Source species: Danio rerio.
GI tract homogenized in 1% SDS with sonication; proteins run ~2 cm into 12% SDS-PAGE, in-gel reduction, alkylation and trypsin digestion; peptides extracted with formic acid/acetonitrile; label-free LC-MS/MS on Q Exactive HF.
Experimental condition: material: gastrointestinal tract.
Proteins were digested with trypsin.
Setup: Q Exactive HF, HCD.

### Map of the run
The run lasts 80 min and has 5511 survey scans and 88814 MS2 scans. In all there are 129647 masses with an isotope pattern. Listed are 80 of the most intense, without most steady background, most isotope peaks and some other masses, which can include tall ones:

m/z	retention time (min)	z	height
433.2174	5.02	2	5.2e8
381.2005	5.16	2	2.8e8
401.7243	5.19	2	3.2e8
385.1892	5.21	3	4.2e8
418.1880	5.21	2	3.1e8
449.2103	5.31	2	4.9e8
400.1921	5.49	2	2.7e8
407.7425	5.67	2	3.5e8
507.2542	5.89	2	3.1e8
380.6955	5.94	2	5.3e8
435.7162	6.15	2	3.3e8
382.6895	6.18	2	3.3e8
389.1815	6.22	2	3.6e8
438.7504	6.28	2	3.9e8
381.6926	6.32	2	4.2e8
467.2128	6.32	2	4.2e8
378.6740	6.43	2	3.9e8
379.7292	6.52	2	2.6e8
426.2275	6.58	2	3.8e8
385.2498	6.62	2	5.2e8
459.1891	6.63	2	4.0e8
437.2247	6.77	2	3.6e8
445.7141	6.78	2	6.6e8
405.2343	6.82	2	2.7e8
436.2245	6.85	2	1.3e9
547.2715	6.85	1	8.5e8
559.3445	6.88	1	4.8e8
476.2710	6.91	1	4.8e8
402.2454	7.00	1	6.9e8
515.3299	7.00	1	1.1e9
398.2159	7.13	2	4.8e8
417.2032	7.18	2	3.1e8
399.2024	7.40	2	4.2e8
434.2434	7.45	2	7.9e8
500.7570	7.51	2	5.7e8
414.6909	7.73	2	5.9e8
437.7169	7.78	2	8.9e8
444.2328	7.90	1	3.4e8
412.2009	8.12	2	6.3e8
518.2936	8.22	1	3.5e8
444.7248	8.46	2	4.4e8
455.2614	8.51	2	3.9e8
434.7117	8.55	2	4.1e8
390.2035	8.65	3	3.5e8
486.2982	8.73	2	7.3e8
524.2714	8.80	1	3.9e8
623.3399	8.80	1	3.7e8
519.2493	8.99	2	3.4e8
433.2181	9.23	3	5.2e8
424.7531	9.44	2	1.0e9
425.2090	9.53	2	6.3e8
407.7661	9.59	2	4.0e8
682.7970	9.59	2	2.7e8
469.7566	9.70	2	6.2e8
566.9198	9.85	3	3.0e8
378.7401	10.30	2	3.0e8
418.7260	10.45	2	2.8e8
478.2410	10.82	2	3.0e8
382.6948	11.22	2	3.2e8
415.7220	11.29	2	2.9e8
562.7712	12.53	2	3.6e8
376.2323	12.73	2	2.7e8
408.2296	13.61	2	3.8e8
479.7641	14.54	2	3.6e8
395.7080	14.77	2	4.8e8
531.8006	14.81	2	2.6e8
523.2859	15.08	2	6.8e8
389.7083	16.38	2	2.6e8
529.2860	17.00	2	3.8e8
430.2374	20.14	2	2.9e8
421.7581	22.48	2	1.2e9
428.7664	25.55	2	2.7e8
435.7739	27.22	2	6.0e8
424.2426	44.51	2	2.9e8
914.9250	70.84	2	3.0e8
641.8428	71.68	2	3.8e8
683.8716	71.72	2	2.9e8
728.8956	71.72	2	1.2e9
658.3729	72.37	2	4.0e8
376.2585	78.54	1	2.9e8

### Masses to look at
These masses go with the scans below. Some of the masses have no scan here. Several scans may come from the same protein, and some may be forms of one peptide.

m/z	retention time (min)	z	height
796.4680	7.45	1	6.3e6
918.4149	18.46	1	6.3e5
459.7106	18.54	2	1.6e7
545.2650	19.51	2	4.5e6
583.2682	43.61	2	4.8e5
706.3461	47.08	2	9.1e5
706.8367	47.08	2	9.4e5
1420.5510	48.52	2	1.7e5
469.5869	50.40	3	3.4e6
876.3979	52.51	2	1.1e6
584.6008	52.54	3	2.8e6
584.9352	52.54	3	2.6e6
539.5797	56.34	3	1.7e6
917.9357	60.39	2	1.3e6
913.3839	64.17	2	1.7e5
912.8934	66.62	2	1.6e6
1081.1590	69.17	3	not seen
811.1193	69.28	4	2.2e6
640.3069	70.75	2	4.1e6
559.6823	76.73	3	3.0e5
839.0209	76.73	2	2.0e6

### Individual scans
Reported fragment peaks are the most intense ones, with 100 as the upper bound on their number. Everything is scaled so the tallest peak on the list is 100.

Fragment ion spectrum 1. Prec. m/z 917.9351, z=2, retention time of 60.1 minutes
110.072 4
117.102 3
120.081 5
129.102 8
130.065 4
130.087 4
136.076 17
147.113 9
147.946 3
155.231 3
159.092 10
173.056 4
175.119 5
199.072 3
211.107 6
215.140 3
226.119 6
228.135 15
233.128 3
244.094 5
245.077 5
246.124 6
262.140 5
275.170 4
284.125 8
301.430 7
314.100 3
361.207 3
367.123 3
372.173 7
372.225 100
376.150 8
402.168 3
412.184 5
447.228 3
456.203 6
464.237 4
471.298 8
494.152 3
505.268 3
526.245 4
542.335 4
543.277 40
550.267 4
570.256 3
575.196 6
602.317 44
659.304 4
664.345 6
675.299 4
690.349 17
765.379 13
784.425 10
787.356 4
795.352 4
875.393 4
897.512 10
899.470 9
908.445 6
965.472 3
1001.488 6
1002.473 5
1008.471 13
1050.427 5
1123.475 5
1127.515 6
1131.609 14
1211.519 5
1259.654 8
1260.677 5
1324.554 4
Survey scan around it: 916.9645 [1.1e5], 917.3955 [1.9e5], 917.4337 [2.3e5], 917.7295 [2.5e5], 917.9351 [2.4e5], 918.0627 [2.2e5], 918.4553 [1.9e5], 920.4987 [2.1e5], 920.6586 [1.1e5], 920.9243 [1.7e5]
Marked peaks:
- 147.113: y1 +K
- 275.170: y3 +GA
- 372.225: y4 +P
- 471.298: y5 +V
- 542.335: y6 +A
- 784.425: y8 +NQ
- 897.512: y9 +L
- 1131.609: y11 +SF
- 1259.654: y12 +Q
- 173.056: b2 +GD
- 575.196: b6
- 1050.427: b10
- 129.102: y1-H2O
- 130.087: y1-NH3
- 908.445: parent-H2O++
- 226.119: PGA internal
- 120.081: immonium F
Interpretation: GDEDSAQSFLNQAVPGAK isolated at M+1 99%
Protein: Phospholipase B1, membrane-associated isoform X1 (plb1, A0AC58HRP9)

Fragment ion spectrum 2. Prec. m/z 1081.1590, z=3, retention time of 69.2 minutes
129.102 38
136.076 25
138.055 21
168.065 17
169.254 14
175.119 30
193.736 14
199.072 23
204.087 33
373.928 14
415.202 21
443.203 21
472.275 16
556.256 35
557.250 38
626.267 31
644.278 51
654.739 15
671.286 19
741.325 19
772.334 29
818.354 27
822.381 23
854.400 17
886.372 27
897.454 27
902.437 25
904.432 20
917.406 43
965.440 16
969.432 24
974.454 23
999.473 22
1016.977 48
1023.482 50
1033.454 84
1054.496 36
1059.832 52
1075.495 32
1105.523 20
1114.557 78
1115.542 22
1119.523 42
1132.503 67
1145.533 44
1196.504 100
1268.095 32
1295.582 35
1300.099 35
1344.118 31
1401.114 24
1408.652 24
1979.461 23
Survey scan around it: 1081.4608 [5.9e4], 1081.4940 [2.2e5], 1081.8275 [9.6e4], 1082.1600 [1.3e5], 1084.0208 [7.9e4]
Marked peaks:
- 175.119: y1 +R
- 556.256: y4 +YAM(ox)
- 671.286: y5 +D
- 772.334: y6 +T
- 886.372: y7 +N
- 1033.454: y8 +F
- 1196.504: y9 +Y
- 1295.582: y10 +V
- 1408.652: y11 +L
- 443.203: b4
- 557.250: b5 +N
- 644.278: b6 +S
- 741.325: b7 +P
- 854.400: b8 +L
- 1145.533: b10 +YQ
- 917.406: b17++
- 1023.482: b19++ +LV
- 1132.503: y9-CH4SO
- 626.267: b6-H2O
- 999.473: b9-H2O
- 822.381: b15-H2O++
- 965.440: b18-NH3++
- 1075.495: parent-NH3+++
- 136.076: immonium Y
Interpretation: FTGHNSPLYQGSKDEGDLVYFNTDYAM(ox)R 99%
Protein: chitinase (chia.2, Q6P006)

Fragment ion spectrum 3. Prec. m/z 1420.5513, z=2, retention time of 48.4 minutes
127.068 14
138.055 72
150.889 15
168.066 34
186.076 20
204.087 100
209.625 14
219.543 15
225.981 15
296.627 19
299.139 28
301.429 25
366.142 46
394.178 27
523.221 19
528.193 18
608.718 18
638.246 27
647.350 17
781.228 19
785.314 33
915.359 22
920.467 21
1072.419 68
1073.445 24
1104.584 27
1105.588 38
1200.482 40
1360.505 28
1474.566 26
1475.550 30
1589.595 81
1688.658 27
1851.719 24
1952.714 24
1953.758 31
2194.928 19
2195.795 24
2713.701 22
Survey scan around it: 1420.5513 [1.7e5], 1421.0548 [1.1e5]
Marked peaks:
- 394.178: y3 +SC(cam)K
- 523.221: y4 +E
- 638.246: y5 +D
- 785.314: y6 +F
- 1072.419: y9 +GTE
- 1200.482: y11 +GA
- 1360.505: y12 +C(cam)
- 1474.566: y13 +N
- 1589.595: y14 +D
- 1688.658: y15 +V
- 1851.719: y16 +Y
- 299.139: a2
Interpretation: YYSC(cam)AGGQTYVDNC(cam)GAGTEFDESC(cam)K isolated at M+1 90%
Protein: chitinase (chia.2, Q6P006)

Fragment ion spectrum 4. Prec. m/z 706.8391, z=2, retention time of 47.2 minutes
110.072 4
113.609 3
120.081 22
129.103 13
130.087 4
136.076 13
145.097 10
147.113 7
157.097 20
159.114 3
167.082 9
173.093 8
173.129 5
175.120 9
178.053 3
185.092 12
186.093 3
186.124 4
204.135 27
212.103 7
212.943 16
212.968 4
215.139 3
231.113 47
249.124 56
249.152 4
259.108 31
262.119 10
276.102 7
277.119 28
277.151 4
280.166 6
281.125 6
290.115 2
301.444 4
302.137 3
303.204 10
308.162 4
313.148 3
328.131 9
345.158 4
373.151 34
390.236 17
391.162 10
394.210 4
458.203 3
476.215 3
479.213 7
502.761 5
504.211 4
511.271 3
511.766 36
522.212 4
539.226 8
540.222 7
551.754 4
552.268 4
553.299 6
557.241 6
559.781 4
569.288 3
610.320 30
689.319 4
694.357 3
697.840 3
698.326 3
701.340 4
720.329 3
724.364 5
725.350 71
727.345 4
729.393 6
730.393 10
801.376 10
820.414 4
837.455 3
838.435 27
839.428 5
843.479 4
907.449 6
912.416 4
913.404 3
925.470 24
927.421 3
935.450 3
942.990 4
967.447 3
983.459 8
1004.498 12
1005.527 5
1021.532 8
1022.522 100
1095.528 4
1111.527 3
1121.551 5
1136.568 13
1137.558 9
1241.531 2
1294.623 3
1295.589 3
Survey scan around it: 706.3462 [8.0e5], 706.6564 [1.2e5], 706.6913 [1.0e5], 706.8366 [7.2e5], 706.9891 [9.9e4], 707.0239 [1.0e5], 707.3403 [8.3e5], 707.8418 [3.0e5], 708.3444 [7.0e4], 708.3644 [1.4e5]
Marked peaks:
- 147.113: y1 +K
- 204.135: y2 +G
- 303.204: y3 +V
- 390.236: y4 +S
- 553.299: y5 +Y
- 610.320: y6 +G
- 725.350: y7 +N(deam)
- 838.435: y8 +I
- 925.470: y9 +S
- 1022.522: y10 +P
- 511.766: y10++
- 1136.568: y11 +N
- 277.119: b2 +EF
- 391.162: b3 +N
- 129.103: y1-H2O
- 130.087: y1-NH3
- 186.124: y2-H2O
- 820.414: y8-H2O
- 907.449: y9-H2O
- 1004.498: y10-H2O
- 502.761: y10-H2O++
- 559.781: y11-H2O++
- 259.108: b2-H2O
- 373.151: b3-H2O
- 557.241: b5-H2O
- 249.124: a2
- 697.840: parent-H2O++
- 698.326: parent-NH3++
- 157.097: VG internal
- 167.082: PS-H2O internal
- 185.092: PS internal
- 212.103: NP internal
- 262.119: FN internal
- 120.081: immonium F
- 136.076: immonium Y
Interpretation: EFNPSIN(deam)GYSVGK 99%
Protein: Phospholipase B1, membrane-associated isoform X1 (plb1, A0AC58HRP9)

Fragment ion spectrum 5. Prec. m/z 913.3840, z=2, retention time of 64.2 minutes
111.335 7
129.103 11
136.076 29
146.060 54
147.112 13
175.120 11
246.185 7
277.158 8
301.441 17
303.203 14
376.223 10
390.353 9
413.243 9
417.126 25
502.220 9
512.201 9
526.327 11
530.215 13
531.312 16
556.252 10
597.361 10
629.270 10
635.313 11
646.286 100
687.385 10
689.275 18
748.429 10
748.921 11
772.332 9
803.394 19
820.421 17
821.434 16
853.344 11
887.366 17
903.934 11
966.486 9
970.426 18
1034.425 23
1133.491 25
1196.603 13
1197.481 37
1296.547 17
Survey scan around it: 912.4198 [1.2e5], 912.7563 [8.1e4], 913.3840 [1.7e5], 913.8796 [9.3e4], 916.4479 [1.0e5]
Compared with scan 2, the neutral mass is about 1415.70 Da lighter. Shared peaks include that scan's y1, y4 and y6.
Marked peaks:
- 175.120: y1 +R
- 556.252: y4 +YAM(ox)
- 772.332: y6 +TD
- 887.366: y7 +N(deam)
- 1034.425: y8 +F
- 1197.481: y9 +Y
- 1296.547: y10 +V
- 417.126: b4
- 530.215: b5 +L
- 629.270: b6 +V
- 970.426: y8-CH4SO
- 1133.491: y9-CH4SO
- 512.201: b5-H2O
- 376.223: LVY internal
- 136.076: immonium Y
Interpretation: DEGDLVYFN(deam)TDYAM(ox)R 99%
Protein: chitinase (chia.2, Q6P006)

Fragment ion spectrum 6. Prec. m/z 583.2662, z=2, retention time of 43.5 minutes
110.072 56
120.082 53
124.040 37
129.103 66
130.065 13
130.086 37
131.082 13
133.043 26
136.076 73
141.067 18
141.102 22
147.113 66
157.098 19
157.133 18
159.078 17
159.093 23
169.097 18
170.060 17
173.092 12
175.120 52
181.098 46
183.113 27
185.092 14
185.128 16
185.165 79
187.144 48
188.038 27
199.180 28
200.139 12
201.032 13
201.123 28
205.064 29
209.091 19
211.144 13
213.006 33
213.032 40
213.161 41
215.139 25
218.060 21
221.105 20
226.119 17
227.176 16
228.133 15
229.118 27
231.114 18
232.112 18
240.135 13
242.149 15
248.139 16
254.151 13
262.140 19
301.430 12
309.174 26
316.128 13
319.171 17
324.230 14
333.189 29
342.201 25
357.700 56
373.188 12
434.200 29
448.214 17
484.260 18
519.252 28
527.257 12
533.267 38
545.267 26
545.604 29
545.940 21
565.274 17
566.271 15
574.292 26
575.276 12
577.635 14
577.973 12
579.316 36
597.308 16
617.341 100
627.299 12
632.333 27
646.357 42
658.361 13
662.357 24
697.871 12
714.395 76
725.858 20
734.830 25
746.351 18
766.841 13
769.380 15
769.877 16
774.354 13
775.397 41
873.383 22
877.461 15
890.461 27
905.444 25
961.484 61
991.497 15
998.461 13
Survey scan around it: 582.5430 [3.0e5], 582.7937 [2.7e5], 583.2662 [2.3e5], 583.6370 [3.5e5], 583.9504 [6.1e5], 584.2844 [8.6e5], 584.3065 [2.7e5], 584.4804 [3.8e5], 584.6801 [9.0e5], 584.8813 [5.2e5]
Marked peaks:
- 175.120: y1 +R
- 319.171: y3 +SG
- 434.200: y4 +D
- 533.267: y5 +V
- 646.357: y6 +L
- 775.397: y7 +E
- 961.484: y8 +W
- 205.064: b2 +GM(ox)
- 141.067: b2-CH4SO
- 159.093: immonium W
Interpretation: GM(ox)WELVDSGR 90%
Protein: Phospholipase B1, membrane-associated isoform X1 (plb1, A0AC58HRP9)
Looks chimeric with: GC(cam)ADNKLNYPPFTPR (3+, m/z 583.95): b2 218.060, y5 617.341, y6 714.395, y7 877.461, y8 991.497

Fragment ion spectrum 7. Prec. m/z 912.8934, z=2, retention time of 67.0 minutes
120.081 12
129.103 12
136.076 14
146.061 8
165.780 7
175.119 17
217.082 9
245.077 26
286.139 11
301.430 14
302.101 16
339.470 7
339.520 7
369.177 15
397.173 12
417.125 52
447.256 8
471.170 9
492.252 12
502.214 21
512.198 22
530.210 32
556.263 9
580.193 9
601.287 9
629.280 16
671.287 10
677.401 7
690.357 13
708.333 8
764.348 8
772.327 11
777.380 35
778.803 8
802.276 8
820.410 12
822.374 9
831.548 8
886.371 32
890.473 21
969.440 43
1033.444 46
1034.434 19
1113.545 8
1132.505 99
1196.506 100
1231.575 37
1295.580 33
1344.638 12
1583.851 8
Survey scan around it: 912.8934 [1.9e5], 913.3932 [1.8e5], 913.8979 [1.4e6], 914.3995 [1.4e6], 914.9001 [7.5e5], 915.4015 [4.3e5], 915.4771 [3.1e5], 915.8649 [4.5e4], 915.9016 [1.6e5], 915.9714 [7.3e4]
Relative to scan 5, this peptide measures about 0.98 Da lighter. The peaks in common include scan 5's b4, b5, b6, y1, y4 and y6. Moved by the same mass: that scan's y7 to 886.371, y8 to 1033.444, y9 to 1196.506, y10 to 1295.580.
Marked peaks:
- 175.119: y1 +R
- 556.263: y4 +YAM(ox)
- 671.287: y5 +D
- 772.327: y6 +T
- 886.371: y7 +N
- 1033.444: y8 +F
- 1196.506: y9 +Y
- 1295.580: y10 +V
- 245.077: b2 +DE
- 302.101: b3 +G
- 417.125: b4 +D
- 530.210: b5 +L
- 629.280: b6 +V
- 708.333: y6-CH4SO
- 822.374: y7-CH4SO
- 969.440: y8-CH4SO
- 1132.505: y9-CH4SO
- 1231.575: y10-CH4SO
- 512.198: b5-H2O
- 217.082: a2
- 502.214: a5
- 601.287: a6
- 286.139: GDL internal
- 120.081: immonium F
- 136.076: immonium Y
Interpretation: DEGDLVYFNTDYAM(ox)R 99%
Protein: chitinase (chia.2, Q6P006)

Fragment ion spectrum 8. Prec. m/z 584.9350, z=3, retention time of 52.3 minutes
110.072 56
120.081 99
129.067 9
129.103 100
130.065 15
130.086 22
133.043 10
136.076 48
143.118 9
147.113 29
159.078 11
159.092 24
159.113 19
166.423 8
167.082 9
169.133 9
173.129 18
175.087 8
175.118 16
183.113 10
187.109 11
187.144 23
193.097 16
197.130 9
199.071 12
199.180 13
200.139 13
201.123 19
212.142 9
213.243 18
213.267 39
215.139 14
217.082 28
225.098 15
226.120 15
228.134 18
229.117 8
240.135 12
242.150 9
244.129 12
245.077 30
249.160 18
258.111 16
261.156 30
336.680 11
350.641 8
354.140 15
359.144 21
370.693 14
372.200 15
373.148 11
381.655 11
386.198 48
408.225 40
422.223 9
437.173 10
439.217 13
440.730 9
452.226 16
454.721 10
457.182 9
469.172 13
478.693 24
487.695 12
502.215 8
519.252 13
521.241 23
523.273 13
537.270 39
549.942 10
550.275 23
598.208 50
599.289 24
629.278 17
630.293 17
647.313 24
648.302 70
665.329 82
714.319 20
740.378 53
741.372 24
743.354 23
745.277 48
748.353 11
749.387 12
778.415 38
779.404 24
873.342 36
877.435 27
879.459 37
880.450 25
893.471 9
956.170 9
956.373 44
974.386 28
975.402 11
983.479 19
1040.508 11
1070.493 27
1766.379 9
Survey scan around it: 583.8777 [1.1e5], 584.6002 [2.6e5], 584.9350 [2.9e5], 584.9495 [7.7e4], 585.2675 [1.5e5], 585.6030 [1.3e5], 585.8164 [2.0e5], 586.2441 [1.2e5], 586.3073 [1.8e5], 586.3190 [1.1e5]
Marked peaks:
- 147.113: y1 +K
- 261.156: y2 +N
- 408.225: y3 +F
- 537.270: y4 +E
- 665.329: y5 +Q
- 778.415: y6 +L
- 879.459: y7 +T
- 245.077: b2 +DE
- 469.172: b4 +SH
- 598.208: b5 +E
- 745.277: b6 +F
- 373.148: b6++
- 873.342: b7 +Q
- 437.173: b7++
- 974.386: b8 +T
- 487.695: b8++
- 129.103: y1-H2O
- 130.086: y1-NH3
- 244.129: y2-NH3
- 519.252: y4-H2O
- 647.313: y5-H2O
- 648.302: y5-NH3
- 956.373: b8-H2O
- 478.693: b8-H2O++
- 217.082: a2
- 187.144: TL-CO internal
- 197.130: TL-H2O internal
- 215.139: TL internal
- 225.098: SH internal
- 242.150: LQ internal
- 258.111: QE internal
- 354.140: ESH internal
- 110.072: immonium H
- 120.081: immonium F
Interpretation: DESHEFQTLQEFNK isolated at M+1 99%
Protein: Phospholipase B1, membrane-associated isoform X1 (plb1, A0AC58HRP9)

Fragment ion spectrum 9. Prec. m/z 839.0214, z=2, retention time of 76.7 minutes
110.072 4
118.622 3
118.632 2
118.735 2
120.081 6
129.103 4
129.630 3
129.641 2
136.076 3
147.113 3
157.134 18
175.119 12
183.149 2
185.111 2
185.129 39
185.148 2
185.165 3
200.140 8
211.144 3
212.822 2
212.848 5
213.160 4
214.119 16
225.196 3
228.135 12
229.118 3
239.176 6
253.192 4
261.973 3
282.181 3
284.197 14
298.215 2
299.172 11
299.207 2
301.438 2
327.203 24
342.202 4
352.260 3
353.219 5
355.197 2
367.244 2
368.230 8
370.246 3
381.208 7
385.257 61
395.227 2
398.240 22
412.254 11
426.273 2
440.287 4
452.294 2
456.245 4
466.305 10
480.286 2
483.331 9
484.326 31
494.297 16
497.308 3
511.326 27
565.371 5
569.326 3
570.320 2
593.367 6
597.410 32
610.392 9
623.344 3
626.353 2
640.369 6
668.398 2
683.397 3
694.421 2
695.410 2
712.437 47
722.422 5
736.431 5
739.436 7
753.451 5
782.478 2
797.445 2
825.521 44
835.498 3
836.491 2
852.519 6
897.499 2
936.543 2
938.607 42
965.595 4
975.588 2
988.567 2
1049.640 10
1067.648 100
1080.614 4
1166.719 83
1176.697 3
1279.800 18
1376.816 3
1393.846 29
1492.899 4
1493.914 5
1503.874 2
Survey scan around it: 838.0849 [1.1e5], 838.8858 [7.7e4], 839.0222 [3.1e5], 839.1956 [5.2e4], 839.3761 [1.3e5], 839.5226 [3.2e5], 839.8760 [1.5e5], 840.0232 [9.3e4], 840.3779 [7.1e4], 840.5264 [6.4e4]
Marked peaks:
- 175.119: y1 +R
- 385.257: y3 +PL
- 484.326: y4 +V
- 597.410: y5 +I
- 712.437: y6 +D
- 825.521: y7 +L
- 938.607: y8 +L
- 1067.648: y9 +E
- 1166.719: y10 +V
- 1279.800: y11 +L
- 1393.846: y12 +N
- 185.129: b2 +AL
- 284.197: b3 +V
- 398.240: b4 +N
- 511.326: b5 +L
- 610.392: b6 +V
- 739.436: b7 +E
- 852.519: b8 +L
- 367.244: y3-H2O
- 368.230: y3-NH3
- 694.421: y6-H2O
- 695.410: y6-NH3
- 1049.640: y9-H2O
- 1376.816: y12-NH3
- 494.297: b5-NH3
- 593.367: b6-NH3
- 835.498: b8-NH3
- 1176.697: b11-NH3
- 157.134: a2
- 370.246: a4
- 483.331: a5
- 183.149: PL-CO internal
- 185.165: LV-CO internal
- 200.140: NL-CO internal
- 211.144: PL internal
- 213.160: LV internal
- 214.119: VN internal
- 228.135: NL internal
- 229.118: VE internal
- 327.203: LVN internal
- 342.202: LVE internal
- 426.273: VNLV internal
- 440.287: LVNL internal
- 456.245: NLVE internal
Interpretation: ALVNLVELLDIVPLR 99%
Protein: Phospholipase B1, membrane-associated isoform X1 (plb1, A0AC58HRP9)

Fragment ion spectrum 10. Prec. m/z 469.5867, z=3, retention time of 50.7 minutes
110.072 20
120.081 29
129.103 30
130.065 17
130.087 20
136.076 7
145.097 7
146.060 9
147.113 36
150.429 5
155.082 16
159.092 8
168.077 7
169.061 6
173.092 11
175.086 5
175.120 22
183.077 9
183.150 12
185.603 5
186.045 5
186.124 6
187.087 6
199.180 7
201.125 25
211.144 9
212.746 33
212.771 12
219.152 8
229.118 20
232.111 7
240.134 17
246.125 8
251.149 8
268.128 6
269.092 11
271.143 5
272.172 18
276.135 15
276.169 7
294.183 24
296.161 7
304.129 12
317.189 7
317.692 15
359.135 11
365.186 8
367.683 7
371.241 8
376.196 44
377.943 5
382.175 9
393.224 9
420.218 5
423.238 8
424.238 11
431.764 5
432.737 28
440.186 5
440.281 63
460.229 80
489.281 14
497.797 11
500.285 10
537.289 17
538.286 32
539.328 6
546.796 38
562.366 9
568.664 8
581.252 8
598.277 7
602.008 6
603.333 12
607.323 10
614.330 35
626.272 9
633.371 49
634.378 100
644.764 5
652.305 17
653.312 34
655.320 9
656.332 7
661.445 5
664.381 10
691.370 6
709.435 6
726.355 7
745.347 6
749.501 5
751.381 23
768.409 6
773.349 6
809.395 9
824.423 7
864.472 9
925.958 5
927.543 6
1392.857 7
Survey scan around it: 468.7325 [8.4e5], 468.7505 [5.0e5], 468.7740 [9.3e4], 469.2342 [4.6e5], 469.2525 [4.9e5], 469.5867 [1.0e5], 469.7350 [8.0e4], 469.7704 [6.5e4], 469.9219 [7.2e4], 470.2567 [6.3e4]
Marked peaks:
- 175.120: y1 +R
- 272.172: y2 +P
- 371.241: y3 +V
- 186.124: y3++
- 500.285: y4 +E
- 614.330: y5 +N
- 751.381: y6 +H
- 376.196: y6++
- 864.472: y7 +L
- 432.737: y7++
- 489.281: y8++ +I
- 546.796: y9++ +D
- 603.333: y10++ +L
- 367.683: y6-NH3++
- 538.286: y9-NH3++
- 183.077: b2-H2O
- 296.161: b3-H2O
- 173.092: a2
- 110.072: immonium H
Interpretation: EALDILHNEVPR isolated at M+1 99%
Protein: Phospholipase B1, membrane-associated isoform X1 (plb1, A0AC58HRP9)

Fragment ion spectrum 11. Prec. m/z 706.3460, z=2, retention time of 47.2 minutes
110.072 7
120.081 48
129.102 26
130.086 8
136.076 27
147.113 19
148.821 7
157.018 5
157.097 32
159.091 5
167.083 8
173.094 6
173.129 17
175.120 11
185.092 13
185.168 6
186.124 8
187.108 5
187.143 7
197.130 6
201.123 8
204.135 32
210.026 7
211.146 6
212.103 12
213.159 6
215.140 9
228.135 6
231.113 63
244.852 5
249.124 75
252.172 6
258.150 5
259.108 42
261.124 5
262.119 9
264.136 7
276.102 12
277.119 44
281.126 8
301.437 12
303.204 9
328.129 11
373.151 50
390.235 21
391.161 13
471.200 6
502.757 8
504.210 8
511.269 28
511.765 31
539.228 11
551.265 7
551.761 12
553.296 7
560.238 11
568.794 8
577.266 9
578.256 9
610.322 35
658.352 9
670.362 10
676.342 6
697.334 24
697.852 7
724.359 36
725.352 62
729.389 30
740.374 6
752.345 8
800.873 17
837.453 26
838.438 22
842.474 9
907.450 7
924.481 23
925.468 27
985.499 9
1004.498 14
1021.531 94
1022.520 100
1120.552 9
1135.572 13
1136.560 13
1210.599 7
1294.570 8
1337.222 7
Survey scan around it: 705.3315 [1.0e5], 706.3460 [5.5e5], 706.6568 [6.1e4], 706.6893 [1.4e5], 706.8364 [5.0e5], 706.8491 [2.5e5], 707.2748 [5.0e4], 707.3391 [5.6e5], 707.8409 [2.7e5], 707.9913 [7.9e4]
Compared with scan 4, the neutral mass is about 0.99 Da lighter. Shared peaks include scan 4's b2, b3, y1, y2, y3, y4, y5 and y6. Moved by the same mass, divided by the ion's charge: scan 4's y7 to 724.359, y8 to 837.453, y9 to 924.481, y10 to 1021.531, y10++ to 511.269.
Marked peaks:
- 147.113: y1 +K
- 204.135: y2 +G
- 303.204: y3 +V
- 390.235: y4 +S
- 553.296: y5 +Y
- 610.322: y6 +G
- 724.359: y7 +N
- 837.453: y8 +I
- 924.481: y9 +S
- 1021.531: y10 +P
- 511.269: y10++
- 1135.572: y11 +N
- 277.119: b2 +EF
- 391.161: b3 +N
- 129.102: y1-H2O
- 130.086: y1-NH3
- 186.124: y2-H2O
- 187.108: y2-NH3
- 907.450: y9-NH3
- 1004.498: y10-NH3
- 502.757: y10-NH3++
- 259.108: b2-H2O
- 373.151: b3-H2O
- 249.124: a2
- 697.334: parent-H2O++
- 157.097: VG internal
- 167.083: PS-H2O internal
- 173.129: SI-CO internal
- 185.092: PS internal
- 201.123: SI internal
- 212.103: NP internal
- 228.135: IN internal
- 262.119: FN internal
- 120.081: immonium F
- 136.076: immonium Y
Interpretation: EFNPSINGYSVGK 99%
Protein: Phospholipase B1, membrane-associated isoform X1 (plb1, A0AC58HRP9)

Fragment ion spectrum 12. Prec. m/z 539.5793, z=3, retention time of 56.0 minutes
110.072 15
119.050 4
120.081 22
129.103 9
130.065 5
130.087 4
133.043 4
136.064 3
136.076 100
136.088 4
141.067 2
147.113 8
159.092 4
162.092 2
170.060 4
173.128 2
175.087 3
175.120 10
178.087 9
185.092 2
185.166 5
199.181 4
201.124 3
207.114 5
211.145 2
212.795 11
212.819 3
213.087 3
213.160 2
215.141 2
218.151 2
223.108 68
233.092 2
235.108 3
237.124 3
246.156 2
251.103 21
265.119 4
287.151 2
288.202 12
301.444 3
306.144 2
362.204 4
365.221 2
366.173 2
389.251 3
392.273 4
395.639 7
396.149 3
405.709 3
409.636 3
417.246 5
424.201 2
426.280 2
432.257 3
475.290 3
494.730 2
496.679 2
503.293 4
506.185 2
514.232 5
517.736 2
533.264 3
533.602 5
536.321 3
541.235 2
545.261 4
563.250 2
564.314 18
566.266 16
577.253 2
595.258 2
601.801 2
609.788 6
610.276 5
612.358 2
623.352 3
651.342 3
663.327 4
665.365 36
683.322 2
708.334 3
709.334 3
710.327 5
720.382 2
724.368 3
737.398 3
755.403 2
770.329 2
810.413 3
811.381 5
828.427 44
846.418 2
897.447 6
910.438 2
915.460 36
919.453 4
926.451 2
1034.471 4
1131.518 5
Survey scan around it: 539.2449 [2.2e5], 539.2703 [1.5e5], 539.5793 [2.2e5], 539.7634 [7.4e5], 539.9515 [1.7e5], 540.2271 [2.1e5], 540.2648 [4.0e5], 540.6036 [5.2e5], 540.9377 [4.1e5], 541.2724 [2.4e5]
Marked peaks:
- 147.113: y1 +K
- 362.204: y3 +SQ
- 475.290: y4 +L
- 612.358: y5 +H
- 919.453: y7 +C(cam)F
- 1034.471: y8 +D
- 517.736: y8++
- 1131.518: y9 +P
- 566.266: y9++
- 609.788: y10++ +S
- 683.322: y11++ +F
- 251.103: b2 +SY
- 129.103: y1-H2O
- 130.087: y1-NH3
- 233.092: b2-H2O
- 223.108: a2
- 173.128: LS-CO internal
- 185.092: SP internal
- 201.124: LS internal
- 207.114: FS-CO internal
- 213.087: PD internal
- 235.108: FS internal
- 770.329: PDC(cam)FHL internal
- 110.072: immonium H
- 120.081: immonium F
- 133.043: immonium C(cam)
- 136.076: immonium Y
Interpretation: SYFSPDC(cam)FHLSQK isolated at M+1 95%
Protein: Phospholipase B1, membrane-associated isoform X1 (plb1, A0AC58HRP9)

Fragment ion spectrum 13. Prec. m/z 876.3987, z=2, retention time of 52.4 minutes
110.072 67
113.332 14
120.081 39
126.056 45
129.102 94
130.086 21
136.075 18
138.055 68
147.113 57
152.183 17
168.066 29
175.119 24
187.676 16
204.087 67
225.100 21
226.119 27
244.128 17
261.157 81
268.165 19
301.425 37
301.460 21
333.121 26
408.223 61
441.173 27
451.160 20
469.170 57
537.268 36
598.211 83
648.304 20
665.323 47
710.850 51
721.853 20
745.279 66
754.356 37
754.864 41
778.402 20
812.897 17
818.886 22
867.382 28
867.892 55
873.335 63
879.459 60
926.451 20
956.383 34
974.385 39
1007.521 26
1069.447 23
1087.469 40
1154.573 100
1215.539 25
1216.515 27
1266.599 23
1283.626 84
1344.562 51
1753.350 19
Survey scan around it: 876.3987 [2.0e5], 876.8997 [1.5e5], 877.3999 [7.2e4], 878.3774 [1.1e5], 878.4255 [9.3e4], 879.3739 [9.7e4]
Marked peaks:
- 147.113: y1 +K
- 261.157: y2 +N
- 408.223: y3 +F
- 537.268: y4 +E
- 665.323: y5 +Q
- 778.402: y6 +L
- 879.459: y7 +T
- 1007.521: y8 +Q
- 1154.573: y9 +F
- 1283.626: y10 +E
- 710.850: y11++ +H
- 754.356: y12++ +S
- 818.886: y13++ +E
- 469.170: b4
- 598.211: b5 +E
- 745.279: b6 +F
- 873.335: b7 +Q
- 974.385: b8 +T
- 1087.469: b9 +L
- 1215.539: b10 +Q
- 1344.562: b11 +E
- 129.102: y1-H2O
- 130.086: y1-NH3
- 244.128: y2-NH3
- 648.304: y5-NH3
- 1266.599: y10-NH3
- 451.160: b4-H2O
- 956.383: b8-H2O
- 1069.447: b9-H2O
- 441.173: a4
- 867.382: parent-H2O++
- 867.892: parent-NH3++
- 225.100: SH internal
- 110.072: immonium H
- 120.081: immonium F
- 754.864: y12++ 13C
Interpretation: DESHEFQTLQEFNK 99%
Protein: Phospholipase B1, membrane-associated isoform X1 (plb1, A0AC58HRP9)

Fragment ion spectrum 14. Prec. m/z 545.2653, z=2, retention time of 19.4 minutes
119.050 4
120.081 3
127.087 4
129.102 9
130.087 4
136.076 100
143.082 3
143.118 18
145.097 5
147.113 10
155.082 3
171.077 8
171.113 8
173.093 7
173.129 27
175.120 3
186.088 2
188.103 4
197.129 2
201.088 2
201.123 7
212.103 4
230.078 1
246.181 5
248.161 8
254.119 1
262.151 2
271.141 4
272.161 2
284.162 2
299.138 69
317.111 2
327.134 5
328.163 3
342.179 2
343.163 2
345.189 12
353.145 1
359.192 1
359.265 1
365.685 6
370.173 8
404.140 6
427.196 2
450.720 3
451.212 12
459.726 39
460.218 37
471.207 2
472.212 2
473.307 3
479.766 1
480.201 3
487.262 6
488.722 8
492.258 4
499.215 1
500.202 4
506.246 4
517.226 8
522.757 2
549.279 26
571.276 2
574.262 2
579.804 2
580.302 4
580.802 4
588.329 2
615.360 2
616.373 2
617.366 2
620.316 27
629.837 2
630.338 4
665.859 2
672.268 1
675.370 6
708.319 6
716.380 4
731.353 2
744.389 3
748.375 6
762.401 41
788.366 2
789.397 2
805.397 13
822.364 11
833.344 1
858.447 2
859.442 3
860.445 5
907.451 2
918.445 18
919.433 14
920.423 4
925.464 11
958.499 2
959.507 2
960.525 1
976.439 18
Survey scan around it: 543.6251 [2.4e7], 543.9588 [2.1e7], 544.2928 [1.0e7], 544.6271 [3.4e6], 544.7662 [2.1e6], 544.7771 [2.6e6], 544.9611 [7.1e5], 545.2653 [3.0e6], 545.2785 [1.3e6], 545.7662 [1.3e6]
Marked peaks:
- 147.113: y1 +K
- 246.181: y2 +V
- 359.265: y3 +I
- 473.307: y4 +N
- 588.329: y5 +D
- 675.370: y6 +S
- 762.401: y7 +S
- 925.464: y8 +Y
- 327.134: b2 +YY
- 129.102: y1-H2O
- 130.087: y1-NH3
- 744.389: y7-H2O
- 907.451: y8-H2O
- 299.138: a2
- 317.111: SDN internal
- 343.163: DNI internal
- 404.140: SSDN internal
- 136.076: immonium Y
Interpretation: YYSSDNIVK isolated at M+1 90%
Protein: Phospholipase B1, membrane-associated isoform X1 (plb1, A0AC58HRP9)

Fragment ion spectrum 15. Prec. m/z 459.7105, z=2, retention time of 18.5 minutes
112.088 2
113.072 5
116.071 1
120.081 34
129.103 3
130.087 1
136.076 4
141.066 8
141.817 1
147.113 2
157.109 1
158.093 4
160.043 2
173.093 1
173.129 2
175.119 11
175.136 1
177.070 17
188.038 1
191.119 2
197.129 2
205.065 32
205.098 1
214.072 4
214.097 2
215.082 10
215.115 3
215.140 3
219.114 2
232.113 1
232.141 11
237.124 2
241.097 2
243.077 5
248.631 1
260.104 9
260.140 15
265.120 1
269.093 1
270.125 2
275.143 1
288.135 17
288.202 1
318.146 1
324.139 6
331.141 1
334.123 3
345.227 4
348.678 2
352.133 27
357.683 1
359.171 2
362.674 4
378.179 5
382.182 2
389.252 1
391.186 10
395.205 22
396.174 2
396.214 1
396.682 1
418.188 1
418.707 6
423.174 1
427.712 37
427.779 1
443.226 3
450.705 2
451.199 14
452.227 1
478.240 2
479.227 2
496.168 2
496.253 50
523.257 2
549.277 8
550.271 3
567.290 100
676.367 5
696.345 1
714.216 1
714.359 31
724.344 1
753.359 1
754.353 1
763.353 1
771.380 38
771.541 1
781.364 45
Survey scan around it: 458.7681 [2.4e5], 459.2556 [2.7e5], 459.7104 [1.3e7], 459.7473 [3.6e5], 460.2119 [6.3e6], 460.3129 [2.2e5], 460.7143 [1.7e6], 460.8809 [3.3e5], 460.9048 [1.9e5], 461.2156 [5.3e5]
Marked peaks:
- 175.119: y1 +R
- 232.141: y2 +G
- 395.205: y3 +Y
- 496.253: y4 +T
- 248.631: y4++
- 567.290: y5 +A
- 714.359: y6 +F
- 357.683: y6++
- 771.380: y7 +G
- 205.065: b2 +M(ox)G
- 352.133: b3 +F
- 423.174: b4 +A
- 157.109: y1-H2O
- 158.093: y1-NH3
- 215.115: y2-NH3
- 378.179: y3-NH3
- 478.240: y4-H2O
- 479.227: y4-NH3
- 549.277: y5-H2O
- 275.143: y5-H2O++
- 696.345: y6-H2O
- 348.678: y6-H2O++
- 754.353: y7-NH3
- 141.066: b2-CH4SO
- 288.135: b3-CH4SO
- 334.123: b3-H2O
- 359.171: b4-CH4SO
- 177.070: a2
- 324.139: a3
- 427.712: parent-CH4SO++
- 450.705: parent-H2O++
- 451.199: parent-NH3++
- 173.093: AT internal
- 191.119: FA-CO internal
- 205.098: GF internal
- 219.114: FA internal
- 237.124: TY-CO internal
- 265.120: TY internal
- 112.088: immonium R-NH3
- 120.081: immonium F
- 136.076: immonium Y
Interpretation: M(ox)GFATYGR 99%
Protein: chitinase (chia.2, Q6P006)

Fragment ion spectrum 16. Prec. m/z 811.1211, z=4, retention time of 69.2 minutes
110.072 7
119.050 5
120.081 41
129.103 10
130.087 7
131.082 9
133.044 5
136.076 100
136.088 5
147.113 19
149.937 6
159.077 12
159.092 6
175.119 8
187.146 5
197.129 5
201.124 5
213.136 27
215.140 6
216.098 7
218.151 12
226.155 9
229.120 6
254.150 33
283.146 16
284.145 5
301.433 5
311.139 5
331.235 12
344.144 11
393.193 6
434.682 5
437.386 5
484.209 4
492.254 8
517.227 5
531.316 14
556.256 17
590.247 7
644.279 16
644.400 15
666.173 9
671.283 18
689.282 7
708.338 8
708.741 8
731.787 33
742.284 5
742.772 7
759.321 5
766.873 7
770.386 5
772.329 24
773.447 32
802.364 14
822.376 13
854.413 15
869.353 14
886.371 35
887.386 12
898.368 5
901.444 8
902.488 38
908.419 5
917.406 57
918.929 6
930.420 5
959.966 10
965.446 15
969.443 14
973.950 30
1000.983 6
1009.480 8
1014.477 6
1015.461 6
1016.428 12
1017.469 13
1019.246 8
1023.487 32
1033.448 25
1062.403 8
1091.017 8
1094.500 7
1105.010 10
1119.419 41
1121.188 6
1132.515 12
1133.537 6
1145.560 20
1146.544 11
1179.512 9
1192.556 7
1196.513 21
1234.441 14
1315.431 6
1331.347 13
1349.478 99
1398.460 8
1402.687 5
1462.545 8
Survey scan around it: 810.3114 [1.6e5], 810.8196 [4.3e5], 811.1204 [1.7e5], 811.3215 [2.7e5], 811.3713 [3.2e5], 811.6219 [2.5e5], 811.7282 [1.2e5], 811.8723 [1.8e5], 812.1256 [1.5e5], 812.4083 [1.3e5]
Same neutral mass as scan 2, at another charge and at about the same time. The peaks in common include that scan's b19++, y1, y4, y5, y6, y7, y8 and y9.
Marked peaks:
- 175.119: y1 +R
- 393.193: y3 +AM(ox)
- 556.256: y4 +Y
- 671.283: y5 +D
- 772.329: y6 +T
- 886.371: y7 +N
- 1033.448: y8 +F
- 517.227: y8++
- 1196.513: y9 +Y
- 644.279: b6
- 854.413: b8 +PL
- 1017.469: b9 +Y
- 1145.560: b10 +Q
- 766.873: b14++
- 917.406: b17++ +EGD
- 973.950: b18++ +L
- 1023.487: b19++ +V
- 1105.010: b20++ +Y
- 492.254: y4-CH4SO
- 708.338: y6-CH4SO
- 869.353: y7-NH3
- 434.682: y7-H2O++
- 969.443: y8-CH4SO
- 1016.428: y8-NH3
- 1132.515: y9-CH4SO
- 590.247: y9-NH3++
- 822.376: b15-H2O++
- 965.446: b18-NH3++
- 1014.477: b19-H2O++
- 131.082: TG-CO internal
- 159.077: TG internal
- 201.124: DL-CO internal
- 216.098: NT internal
- 229.120: DL internal
- 283.146: YF-CO internal
- 311.139: YF internal
- 110.072: immonium H
- 120.081: immonium F
- 136.076: immonium Y
Interpretation: FTGHNSPLYQGSKDEGDLVYFNTDYAM(ox)R 99%
Protein: chitinase (chia.2, Q6P006)

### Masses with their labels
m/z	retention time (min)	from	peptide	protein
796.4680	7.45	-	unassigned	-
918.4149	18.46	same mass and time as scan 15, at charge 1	M(ox)GFATYGR	chia.2
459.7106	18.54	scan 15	M(ox)GFATYGR	chia.2
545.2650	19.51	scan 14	YYSSDNIVK isolated at M+1	plb1
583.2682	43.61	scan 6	GM(ox)WELVDSGR	plb1
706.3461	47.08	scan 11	EFNPSINGYSVGK	plb1
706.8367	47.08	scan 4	EFNPSIN(deam)GYSVGK	plb1
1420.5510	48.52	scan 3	YYSC(cam)AGGQTYVDNC(cam)GAGTEFDESC(cam)K isolated at M+1	chia.2
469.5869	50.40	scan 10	EALDILHNEVPR isolated at M+1	plb1
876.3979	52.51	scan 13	DESHEFQTLQEFNK	plb1
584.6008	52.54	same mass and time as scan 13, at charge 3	DESHEFQTLQEFNK	plb1
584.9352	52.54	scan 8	DESHEFQTLQEFNK isolated at M+1	plb1
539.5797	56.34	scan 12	SYFSPDC(cam)FHLSQK isolated at M+1	plb1
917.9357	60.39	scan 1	GDEDSAQSFLNQAVPGAK isolated at M+1	plb1
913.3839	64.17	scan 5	DEGDLVYFN(deam)TDYAM(ox)R	chia.2
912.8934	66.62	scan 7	DEGDLVYFNTDYAM(ox)R	chia.2
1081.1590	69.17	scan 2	FTGHNSPLYQGSKDEGDLVYFNTDYAM(ox)R	chia.2
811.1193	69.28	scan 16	FTGHNSPLYQGSKDEGDLVYFNTDYAM(ox)R	chia.2
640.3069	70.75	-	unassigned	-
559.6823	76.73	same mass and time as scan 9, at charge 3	ALVNLVELLDIVPLR	plb1
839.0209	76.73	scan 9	ALVNLVELLDIVPLR	plb1

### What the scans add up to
- Scans 1, 4, 6, 8, 9, 10, 11, 12, 13 and 14: 8 peptides of Phospholipase B1, membrane-associated isoform X1 (plb1, A0AC58HRP9). These scans cover residues 392-422, 470-478, 482-508, 535-548, 553-562 and 593-605 of its 1080 residues.
- Scans 2, 3, 5, 7, 15 and 16: 4 peptides of chitinase (chia.2, Q6P006). These scans cover residues 221-248, 262-269 and 439-463 of its 470 residues.